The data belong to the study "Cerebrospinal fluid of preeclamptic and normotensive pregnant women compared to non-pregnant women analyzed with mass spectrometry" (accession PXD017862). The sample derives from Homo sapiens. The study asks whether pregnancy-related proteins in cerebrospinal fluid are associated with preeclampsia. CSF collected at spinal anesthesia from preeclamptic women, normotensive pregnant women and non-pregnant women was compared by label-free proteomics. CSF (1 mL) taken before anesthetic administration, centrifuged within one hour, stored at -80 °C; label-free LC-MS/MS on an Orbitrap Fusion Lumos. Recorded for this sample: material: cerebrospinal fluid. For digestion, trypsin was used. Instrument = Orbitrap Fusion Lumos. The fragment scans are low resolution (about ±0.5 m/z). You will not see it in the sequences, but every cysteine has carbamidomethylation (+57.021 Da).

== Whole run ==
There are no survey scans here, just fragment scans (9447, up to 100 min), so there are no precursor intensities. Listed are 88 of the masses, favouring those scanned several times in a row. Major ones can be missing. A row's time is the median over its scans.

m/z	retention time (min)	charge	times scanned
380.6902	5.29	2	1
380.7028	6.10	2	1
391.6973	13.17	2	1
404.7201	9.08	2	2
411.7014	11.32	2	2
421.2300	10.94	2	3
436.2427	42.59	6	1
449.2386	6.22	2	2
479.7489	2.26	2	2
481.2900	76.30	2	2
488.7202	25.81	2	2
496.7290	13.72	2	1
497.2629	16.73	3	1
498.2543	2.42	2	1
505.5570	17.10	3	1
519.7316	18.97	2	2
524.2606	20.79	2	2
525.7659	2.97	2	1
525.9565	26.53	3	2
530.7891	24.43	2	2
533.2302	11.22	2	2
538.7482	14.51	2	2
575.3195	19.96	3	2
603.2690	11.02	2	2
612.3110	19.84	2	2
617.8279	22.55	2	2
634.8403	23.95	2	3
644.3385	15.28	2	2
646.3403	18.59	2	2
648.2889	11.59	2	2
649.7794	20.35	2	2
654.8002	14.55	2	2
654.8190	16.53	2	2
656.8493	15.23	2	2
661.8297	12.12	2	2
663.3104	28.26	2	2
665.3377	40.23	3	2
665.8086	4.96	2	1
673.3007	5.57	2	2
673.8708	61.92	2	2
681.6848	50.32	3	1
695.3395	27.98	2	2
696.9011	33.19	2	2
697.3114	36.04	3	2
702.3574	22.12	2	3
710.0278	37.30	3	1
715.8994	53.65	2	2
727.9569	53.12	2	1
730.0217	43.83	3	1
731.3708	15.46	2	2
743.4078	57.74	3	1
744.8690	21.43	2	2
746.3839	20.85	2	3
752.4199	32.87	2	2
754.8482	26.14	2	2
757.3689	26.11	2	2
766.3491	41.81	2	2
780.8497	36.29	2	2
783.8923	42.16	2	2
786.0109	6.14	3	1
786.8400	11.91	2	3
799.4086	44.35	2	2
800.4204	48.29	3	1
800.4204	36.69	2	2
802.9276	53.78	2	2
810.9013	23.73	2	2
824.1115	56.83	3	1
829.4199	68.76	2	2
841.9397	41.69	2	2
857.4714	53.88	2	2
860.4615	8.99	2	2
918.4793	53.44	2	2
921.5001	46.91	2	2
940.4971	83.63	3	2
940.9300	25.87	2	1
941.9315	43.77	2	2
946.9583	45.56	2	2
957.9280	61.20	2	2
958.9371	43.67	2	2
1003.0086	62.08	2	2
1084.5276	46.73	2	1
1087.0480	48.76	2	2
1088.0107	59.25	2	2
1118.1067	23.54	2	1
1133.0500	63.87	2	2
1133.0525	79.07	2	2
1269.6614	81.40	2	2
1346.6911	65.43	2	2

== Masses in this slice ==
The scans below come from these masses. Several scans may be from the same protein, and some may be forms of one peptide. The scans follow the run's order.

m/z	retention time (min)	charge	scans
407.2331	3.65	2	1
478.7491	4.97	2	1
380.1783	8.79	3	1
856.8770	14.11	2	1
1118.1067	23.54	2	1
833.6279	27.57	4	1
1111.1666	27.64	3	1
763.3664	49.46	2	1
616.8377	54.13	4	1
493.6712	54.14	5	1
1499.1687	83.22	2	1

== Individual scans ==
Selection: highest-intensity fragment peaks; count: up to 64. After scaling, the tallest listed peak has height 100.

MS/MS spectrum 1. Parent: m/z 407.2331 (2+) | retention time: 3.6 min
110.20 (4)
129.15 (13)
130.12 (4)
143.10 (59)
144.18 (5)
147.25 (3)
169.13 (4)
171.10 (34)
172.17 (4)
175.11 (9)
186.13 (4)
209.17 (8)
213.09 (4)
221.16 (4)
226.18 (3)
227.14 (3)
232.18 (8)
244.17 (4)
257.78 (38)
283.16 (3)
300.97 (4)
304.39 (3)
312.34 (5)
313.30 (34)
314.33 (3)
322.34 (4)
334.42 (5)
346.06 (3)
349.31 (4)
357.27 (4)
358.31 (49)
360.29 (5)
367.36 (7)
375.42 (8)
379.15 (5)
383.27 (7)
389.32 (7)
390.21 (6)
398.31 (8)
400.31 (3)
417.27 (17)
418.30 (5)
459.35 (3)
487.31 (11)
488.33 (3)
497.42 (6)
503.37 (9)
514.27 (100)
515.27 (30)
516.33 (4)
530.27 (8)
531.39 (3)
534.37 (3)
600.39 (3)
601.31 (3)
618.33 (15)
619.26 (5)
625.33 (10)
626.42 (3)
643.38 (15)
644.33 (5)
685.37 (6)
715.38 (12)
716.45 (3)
Top hit: GLEPGKGR
Conf.: firm
Protein: Secretogranin-1 (CHGB, P05060)
Explained peaks: 143.10 a2; 171.10 b2; 175.11 y1; 232.18 y2; 257.78 y5++; 313.30 y6-H2O++; 360.29 y3; 398.31 parent-H2O++; 417.27 y4; 418.30 y4 iso1; 514.27 y5; 515.27 y5 iso1; 625.33 y6-H2O; 643.38 y6; 644.33 y6 iso1

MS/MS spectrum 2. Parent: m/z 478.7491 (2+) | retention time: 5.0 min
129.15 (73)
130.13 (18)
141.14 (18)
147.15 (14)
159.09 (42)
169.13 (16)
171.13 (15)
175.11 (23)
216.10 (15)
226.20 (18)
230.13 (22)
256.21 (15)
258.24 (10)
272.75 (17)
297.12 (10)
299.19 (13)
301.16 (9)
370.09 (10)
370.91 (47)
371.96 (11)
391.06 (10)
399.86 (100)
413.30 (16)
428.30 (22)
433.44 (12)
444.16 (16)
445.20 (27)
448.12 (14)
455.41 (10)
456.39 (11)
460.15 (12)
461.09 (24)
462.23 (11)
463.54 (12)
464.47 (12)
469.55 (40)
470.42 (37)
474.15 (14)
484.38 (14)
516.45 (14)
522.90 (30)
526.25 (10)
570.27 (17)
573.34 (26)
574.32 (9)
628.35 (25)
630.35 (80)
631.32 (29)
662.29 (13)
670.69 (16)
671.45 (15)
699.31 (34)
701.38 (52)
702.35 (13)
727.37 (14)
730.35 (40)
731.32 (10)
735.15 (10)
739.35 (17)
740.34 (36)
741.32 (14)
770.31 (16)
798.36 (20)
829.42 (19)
Top hit: TGPAGGAGAAAR
Conf.: firm
Protein: Protein shisa-7 (SHISA7, A6NL88)
Explained peaks: 141.14 b2-H2O; 159.09 b2; 175.11 y1; 256.21 b3; 299.19 a4 or y3-H2O; 399.86 y10++; 428.30 y11++ or y5-NH3; 445.20 y5; 469.55 parent-H2O++; 573.34 y7; 574.32 y7 iso1; 630.35 y8; 631.32 y8 iso1; 701.38 y9; 702.35 y9 iso1; 798.36 y10

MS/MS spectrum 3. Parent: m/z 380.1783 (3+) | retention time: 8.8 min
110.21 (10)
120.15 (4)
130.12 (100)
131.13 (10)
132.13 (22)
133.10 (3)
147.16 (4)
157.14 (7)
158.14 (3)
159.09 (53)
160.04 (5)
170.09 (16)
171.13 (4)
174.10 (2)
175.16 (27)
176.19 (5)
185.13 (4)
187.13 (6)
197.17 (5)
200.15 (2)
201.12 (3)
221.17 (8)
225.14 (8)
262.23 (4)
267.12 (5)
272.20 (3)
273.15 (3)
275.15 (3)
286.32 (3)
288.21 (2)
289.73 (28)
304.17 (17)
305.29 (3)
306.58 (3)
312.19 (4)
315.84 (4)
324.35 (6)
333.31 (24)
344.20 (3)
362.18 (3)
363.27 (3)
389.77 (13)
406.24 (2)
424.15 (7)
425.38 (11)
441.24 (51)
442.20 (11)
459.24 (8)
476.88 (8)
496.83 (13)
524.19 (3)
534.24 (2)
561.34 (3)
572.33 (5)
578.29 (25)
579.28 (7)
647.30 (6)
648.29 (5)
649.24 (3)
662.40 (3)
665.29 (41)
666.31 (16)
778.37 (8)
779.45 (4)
Top hit: no peptide assigned

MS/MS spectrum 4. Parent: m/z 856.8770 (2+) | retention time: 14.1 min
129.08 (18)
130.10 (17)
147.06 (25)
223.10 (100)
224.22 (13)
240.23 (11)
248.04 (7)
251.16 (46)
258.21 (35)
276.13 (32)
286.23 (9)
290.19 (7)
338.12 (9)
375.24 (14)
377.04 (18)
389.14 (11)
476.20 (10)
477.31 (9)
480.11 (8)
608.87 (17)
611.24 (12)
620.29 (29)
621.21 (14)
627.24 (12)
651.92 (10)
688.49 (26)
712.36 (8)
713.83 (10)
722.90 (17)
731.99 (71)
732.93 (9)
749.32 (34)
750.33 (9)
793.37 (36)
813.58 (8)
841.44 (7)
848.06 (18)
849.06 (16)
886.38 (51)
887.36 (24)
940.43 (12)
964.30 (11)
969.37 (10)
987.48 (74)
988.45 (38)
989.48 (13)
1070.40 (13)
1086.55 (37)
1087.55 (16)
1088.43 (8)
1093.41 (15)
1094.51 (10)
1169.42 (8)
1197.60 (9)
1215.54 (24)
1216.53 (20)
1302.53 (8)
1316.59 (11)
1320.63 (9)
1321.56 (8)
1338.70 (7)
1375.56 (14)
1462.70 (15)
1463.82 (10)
Top hit: SYSCQVTHEGSTVEK at M+1
Conf.: good
Protein: Immunoglobulin lambda-1 light chain (P0DOX8) (or a close relative)
Explained peaks: 129.08 y1-H2O; 147.06 y1; 223.10 a2; 251.16 b2; 276.13 y2; 338.12 b3; 375.24 y3; 476.20 y4; 480.11 b4-H2O; 620.29 y6; 621.21 y6 iso1; 749.32 y7; 750.33 y7 iso1; 886.38 y8; 887.36 y8 iso1; 987.48 y9; 988.45 y9 iso1; 1086.55 y10; 1087.55 y10 iso1

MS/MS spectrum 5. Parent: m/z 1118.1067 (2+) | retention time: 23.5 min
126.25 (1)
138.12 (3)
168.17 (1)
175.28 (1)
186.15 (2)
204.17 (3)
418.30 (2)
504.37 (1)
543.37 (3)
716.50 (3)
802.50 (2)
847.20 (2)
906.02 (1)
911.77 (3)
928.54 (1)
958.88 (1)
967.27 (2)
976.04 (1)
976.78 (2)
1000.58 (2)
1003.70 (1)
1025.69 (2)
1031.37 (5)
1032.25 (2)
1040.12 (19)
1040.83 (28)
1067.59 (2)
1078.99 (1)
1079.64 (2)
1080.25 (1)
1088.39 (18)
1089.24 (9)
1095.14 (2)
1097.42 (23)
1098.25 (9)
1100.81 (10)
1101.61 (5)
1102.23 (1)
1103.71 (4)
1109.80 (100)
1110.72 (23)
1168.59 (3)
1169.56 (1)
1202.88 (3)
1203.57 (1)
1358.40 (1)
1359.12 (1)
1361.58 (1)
Top hit: KREEAPSLRPAPPPISGGGYR
Conf.: good
Protein: Fibrinogen beta chain (FGB, P02675)
Explained peaks: 543.37 b4; 802.50 y16-H2O++; 847.20 y17++; 967.27 y19-H2O++; 1031.37 b20++; 1168.59 y12; 1169.56 y12 iso1

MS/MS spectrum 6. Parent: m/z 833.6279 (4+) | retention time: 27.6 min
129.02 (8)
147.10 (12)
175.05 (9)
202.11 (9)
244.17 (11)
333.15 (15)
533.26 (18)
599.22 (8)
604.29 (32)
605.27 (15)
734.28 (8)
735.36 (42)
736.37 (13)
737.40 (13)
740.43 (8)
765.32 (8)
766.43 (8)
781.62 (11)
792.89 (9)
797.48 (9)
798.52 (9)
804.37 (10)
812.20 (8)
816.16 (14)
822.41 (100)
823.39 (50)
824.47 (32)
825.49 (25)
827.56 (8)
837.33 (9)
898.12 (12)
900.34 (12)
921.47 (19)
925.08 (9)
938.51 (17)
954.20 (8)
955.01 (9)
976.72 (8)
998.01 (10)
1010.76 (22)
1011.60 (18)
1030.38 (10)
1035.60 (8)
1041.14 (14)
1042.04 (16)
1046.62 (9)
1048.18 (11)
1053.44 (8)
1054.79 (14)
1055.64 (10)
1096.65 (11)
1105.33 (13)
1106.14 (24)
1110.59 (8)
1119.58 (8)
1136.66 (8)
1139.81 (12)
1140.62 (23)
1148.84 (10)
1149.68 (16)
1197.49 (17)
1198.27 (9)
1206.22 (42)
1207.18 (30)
Top hit: SSQGGSLPSEEKGHPQEESEESNVSMASLGEK
Conf.: firm
Protein: Secretogranin-1 (CHGB, P05060)
Explained peaks: 147.10 y1; 175.05 b2; 333.15 y3; 533.26 y5; 599.22 b7-H2O; 604.29 y6; 605.27 y6 iso1; 734.28 y14++; 735.36 y7; 736.37 y7 iso1; 822.41 y8; 823.39 y8 iso1; 921.47 y9; 976.72 b19++; 1010.76 y29+++; 1035.60 y10; 1041.14 b20++; 1053.44 y30+++; 1096.65 b21-H2O++; 1148.84 b22++; 1206.22 b23++

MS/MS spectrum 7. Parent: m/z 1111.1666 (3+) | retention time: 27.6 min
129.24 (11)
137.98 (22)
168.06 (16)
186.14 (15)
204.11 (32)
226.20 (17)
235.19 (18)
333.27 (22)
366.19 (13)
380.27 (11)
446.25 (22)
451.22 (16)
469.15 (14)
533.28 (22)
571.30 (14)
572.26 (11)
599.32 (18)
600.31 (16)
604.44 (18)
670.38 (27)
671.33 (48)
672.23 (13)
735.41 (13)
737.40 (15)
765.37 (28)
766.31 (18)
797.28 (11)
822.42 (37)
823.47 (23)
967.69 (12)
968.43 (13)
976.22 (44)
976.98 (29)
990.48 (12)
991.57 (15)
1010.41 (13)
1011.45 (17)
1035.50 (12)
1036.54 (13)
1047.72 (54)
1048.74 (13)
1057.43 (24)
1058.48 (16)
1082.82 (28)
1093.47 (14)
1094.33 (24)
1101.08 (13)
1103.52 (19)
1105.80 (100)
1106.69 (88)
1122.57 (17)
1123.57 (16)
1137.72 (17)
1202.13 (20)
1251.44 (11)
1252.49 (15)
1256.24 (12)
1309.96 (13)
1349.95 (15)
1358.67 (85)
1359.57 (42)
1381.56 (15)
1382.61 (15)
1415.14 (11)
Same neutral mass as scan 6, in a different charge state and at about the same time. The peaks in common include that scan's y3, y5, y6, y7, y8 and y10.
Top hit: SSQGGSLPSEEKGHPQEESEESNVSMASLGEK
Conf.: good
Protein: Secretogranin-1 (CHGB, P05060)
Explained peaks: 333.27 y3; 446.25 y4; 533.28 y5; 599.32 b7-H2O; 604.44 y6; 735.41 y7; 822.42 y8; 823.47 y8 iso1; 976.22 y18++; 991.57 y28+++; 1035.50 y10; 1122.57 y11; 1309.96 y24++; 1381.56 b14; 1382.61 b14 iso1; 1415.14 y26++

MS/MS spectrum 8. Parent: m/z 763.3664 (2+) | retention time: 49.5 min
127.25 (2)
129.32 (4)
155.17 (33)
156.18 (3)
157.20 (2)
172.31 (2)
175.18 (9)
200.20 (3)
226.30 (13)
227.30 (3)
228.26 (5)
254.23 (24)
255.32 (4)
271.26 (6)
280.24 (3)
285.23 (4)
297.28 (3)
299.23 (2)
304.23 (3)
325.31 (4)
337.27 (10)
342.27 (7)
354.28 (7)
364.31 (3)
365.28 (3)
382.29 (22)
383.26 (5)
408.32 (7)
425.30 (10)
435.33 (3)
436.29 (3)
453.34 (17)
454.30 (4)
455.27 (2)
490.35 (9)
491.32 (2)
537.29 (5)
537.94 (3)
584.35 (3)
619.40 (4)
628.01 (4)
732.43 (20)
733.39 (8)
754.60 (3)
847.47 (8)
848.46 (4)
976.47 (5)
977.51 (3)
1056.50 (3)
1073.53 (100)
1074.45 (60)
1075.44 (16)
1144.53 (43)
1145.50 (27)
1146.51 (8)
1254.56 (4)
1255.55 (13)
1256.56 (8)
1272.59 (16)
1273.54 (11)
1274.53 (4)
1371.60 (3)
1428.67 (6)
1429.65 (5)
Top hit: PGVQAPEDLEWER
Conf.: firm
Protein: Secretogranin-1 (CHGB, P05060)
Explained peaks: 127.25 a2; 155.17 b2; 175.18 y1; 226.30 a3; 254.23 b3; 304.23 y2; 354.28 a4; 364.31 b4-H2O; 382.29 b4; 383.26 b4 iso1; 425.30 a5; 435.33 b5-H2O; 436.29 b5-NH3; 453.34 b5; 454.30 b5 iso1; 490.35 y3; 491.32 y3 iso1; 537.29 y8++; 619.40 y4; 732.43 y5; 733.39 y5 iso1; 754.60 parent-H2O++; 847.47 y6; 848.46 y6 iso1; 976.47 y7; 977.51 y7 iso1; 1056.50 y8-NH3; 1073.53 y8; 1074.45 y8 iso1; 1144.53 y9; 1145.50 y9 iso1; 1254.56 y10-H2O; 1255.55 y10-NH3; 1256.56 y10-NH3 iso1; 1272.59 y10; 1273.54 y10 iso1; 1428.67 y12; 1429.65 y12 iso1

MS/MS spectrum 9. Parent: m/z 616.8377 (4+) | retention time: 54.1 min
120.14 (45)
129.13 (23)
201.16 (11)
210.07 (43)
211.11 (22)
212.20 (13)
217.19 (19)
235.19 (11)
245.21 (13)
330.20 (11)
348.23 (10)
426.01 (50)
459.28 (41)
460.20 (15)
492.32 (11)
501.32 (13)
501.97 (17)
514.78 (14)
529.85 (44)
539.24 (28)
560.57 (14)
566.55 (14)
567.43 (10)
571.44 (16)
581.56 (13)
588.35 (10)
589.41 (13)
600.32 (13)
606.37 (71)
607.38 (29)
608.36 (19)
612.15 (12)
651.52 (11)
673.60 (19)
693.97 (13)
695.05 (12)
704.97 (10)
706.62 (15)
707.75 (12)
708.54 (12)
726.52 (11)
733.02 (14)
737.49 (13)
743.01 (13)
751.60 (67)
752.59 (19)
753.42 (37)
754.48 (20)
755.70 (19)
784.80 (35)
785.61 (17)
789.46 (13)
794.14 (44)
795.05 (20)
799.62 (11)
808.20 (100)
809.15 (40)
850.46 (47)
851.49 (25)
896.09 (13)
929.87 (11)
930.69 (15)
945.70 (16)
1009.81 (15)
Top hit: LSFVKVDSHFRQGIPFFGQVR
Conf.: firm
Protein: Alpha-2-macroglobulin (A2M, P01023)
Explained peaks: 120.14 Imm-F; 201.16 b2; 330.20 b3-H2O; 348.23 b3; 426.01 y7++; 459.28 y4; 460.20 y4 iso1; 539.24 b14+++; 588.35 y5-H2O; 606.37 y5; 607.38 y5 iso1; 673.60 y17+++; 706.62 y18+++; 726.52 y12++; 751.60 b13++; 753.42 y6; 754.48 y6 iso1; 784.80 y20+++; 789.46 b7; 808.20 b14++; 850.46 y7; 851.49 y7 iso1; 896.09 y15++; 929.87 b16++; 945.70 y16++; 1009.81 y17++

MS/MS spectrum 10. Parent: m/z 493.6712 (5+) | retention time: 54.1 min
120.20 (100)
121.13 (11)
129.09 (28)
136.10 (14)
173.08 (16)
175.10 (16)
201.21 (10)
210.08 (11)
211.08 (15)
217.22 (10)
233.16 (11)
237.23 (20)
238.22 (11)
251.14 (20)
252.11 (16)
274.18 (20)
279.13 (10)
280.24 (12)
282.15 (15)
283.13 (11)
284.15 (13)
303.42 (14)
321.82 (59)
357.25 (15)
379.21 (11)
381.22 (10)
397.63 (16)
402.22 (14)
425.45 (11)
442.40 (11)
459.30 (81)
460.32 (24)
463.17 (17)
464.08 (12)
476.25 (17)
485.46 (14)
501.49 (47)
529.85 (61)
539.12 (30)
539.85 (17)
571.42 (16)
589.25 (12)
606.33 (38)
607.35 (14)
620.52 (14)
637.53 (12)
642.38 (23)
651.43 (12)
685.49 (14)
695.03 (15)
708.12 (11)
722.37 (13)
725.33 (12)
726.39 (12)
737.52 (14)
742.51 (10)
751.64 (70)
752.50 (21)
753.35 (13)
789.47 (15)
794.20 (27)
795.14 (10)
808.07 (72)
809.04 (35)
Same neutral mass as scan 9, in a different charge state and at about the same time. Shared peaks include that scan's b2, b7, b13++, b14++, y4 and y5.
Top hit: LSFVKVDSHFRQGIPFFGQVR
Conf.: firm
Protein: Alpha-2-macroglobulin (A2M, P01023)
Explained peaks: 120.20 Imm-F; 173.08 a2; 175.10 y1; 201.21 b2; 274.18 y2; 402.22 y3; 459.30 y4; 460.32 y4 iso1; 501.49 b13+++; 606.33 y5; 607.35 y5 iso1; 751.64 b13++; 789.47 b7; 808.07 b14++

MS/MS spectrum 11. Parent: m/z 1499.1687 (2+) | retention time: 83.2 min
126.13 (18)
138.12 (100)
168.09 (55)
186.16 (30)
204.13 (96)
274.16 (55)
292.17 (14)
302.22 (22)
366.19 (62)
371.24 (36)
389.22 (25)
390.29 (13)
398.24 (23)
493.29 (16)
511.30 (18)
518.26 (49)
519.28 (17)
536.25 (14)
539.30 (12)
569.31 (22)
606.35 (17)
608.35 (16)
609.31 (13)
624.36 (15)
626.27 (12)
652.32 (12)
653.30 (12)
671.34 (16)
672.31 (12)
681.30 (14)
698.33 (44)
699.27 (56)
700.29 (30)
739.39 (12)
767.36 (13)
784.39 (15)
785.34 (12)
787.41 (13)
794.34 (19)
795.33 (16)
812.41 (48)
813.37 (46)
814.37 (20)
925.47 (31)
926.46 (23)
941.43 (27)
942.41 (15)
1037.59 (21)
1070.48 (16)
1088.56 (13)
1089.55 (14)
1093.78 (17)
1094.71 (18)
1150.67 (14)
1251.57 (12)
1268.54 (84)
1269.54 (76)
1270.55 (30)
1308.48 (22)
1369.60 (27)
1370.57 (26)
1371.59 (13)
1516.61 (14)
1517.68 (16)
Top hit: DWSFYLLYYTEFTPTEKDEYACR
Conf.: firm
Protein: Beta-2-microglobulin (B2M, P61769)
Explained peaks: 274.16 a2; 302.22 b2; 371.24 b3-H2O; 389.22 b3; 518.26 b4-H2O; 519.28 b4-H2O iso1; 536.25 b4; 569.31 y4; 671.34 a5; 681.30 b5-H2O or y5-NH3; 698.33 y5; 699.27 b5; 700.29 b5 iso1; 784.39 a6; 794.34 b6-H2O; 812.41 b6; 813.37 y6; 814.37 y6 iso1; 925.47 b7; 926.46 b7 iso1; 941.43 y7; 942.41 y7 iso1; 1070.48 y8 or b8-H2O; 1088.56 b8; 1093.78 y17++; 1251.57 b9; 1268.54 y10; 1269.54 y10 iso1; 1369.60 y11; 1370.57 y11 iso1; 1516.61 y12; 1517.68 y12 iso1

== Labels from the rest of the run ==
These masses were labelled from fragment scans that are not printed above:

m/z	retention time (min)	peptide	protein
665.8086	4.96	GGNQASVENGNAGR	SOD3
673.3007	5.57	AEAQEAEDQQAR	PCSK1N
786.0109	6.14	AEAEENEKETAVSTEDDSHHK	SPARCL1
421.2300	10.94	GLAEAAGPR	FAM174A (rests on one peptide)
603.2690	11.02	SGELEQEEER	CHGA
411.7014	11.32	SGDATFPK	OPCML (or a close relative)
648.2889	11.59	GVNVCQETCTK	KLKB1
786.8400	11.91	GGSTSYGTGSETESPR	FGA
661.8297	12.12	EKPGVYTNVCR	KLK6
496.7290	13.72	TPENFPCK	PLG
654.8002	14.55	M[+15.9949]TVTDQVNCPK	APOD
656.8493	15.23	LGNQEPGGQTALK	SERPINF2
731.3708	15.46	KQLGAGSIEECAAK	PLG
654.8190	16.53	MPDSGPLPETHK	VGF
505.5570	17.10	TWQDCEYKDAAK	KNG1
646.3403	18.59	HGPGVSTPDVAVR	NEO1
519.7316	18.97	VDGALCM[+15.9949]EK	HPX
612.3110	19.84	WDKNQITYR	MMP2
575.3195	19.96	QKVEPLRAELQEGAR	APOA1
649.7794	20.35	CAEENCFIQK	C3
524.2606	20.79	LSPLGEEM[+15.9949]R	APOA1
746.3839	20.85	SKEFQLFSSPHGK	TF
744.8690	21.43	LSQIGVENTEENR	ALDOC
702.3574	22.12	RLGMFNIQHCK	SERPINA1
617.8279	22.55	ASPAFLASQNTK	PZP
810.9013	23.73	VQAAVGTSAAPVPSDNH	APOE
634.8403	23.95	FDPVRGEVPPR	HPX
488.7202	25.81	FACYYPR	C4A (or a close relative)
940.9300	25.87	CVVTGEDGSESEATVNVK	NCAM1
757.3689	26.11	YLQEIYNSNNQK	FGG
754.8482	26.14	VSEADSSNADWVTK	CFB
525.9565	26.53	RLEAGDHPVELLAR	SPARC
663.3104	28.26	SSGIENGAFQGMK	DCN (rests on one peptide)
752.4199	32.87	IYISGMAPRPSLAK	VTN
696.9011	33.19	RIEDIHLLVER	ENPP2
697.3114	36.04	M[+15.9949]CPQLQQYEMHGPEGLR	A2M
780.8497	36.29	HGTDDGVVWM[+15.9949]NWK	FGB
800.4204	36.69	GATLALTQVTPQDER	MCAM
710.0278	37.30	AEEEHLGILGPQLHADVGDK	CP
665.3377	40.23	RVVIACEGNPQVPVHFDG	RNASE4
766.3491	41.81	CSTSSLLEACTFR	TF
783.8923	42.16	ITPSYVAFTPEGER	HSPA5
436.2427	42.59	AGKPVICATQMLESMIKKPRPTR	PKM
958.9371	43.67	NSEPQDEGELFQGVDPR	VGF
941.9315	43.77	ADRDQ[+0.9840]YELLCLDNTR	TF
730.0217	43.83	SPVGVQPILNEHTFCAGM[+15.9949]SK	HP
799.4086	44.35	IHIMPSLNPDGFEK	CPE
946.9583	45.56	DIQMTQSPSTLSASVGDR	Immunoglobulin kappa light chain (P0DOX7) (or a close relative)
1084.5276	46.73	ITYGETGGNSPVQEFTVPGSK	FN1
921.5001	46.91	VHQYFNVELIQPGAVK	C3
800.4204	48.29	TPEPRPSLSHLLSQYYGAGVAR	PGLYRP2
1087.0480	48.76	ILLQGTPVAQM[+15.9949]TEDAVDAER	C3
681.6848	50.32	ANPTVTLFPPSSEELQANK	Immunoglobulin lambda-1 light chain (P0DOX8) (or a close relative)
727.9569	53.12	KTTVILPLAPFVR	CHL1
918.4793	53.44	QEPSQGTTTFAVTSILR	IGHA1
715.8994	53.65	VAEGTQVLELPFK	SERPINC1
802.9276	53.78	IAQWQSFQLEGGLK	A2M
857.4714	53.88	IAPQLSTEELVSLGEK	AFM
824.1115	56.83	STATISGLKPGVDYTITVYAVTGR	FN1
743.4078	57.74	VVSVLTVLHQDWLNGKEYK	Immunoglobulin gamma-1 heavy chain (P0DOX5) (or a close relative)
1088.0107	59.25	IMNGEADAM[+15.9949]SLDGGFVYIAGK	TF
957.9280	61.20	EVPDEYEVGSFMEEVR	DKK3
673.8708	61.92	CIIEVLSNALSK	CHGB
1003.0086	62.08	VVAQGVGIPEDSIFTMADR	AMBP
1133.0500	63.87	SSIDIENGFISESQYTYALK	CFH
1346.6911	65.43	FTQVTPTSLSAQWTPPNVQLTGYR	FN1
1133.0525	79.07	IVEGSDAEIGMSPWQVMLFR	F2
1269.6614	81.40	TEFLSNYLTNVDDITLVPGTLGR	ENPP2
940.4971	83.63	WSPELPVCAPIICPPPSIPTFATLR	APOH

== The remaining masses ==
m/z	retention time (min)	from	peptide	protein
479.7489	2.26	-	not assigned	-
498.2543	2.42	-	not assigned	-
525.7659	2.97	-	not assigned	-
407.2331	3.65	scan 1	GLEPGKGR	CHGB
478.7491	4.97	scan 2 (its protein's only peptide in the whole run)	TGPAGGAGAAAR	SHISA7 (rests on one peptide)
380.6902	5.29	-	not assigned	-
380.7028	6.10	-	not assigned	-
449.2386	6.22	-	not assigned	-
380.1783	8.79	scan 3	not assigned	-
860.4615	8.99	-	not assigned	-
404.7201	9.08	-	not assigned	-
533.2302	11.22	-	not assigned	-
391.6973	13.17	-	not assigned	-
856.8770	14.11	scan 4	SYSCQVTHEGSTVEK at M+1	Immunoglobulin lambda-1 light chain (P0DOX8) (or a close relative)
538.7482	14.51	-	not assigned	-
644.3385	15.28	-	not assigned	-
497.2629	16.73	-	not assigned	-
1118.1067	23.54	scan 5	KREEAPSLRPAPPPISGGGYR	FGB
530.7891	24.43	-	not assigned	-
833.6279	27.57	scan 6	SSQGGSLPSEEKGHPQEESEESNVSMASLGEK	CHGB
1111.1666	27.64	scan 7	SSQGGSLPSEEKGHPQEESEESNVSMASLGEK	CHGB
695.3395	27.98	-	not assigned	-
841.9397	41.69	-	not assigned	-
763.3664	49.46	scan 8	PGVQAPEDLEWER	CHGB
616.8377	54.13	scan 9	LSFVKVDSHFRQGIPFFGQVR	A2M
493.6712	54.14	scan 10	LSFVKVDSHFRQGIPFFGQVR	A2M
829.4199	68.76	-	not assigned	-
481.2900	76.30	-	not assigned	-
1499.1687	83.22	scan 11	DWSFYLLYYTEFTPTEKDEYACR	B2M

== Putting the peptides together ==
- Scans 1, 6, 7 and 8: 3 peptides of Secretogranin-1 (CHGB, P05060). These scans cover residues 293-324, 349-361 and 410-417 of its 677 residues.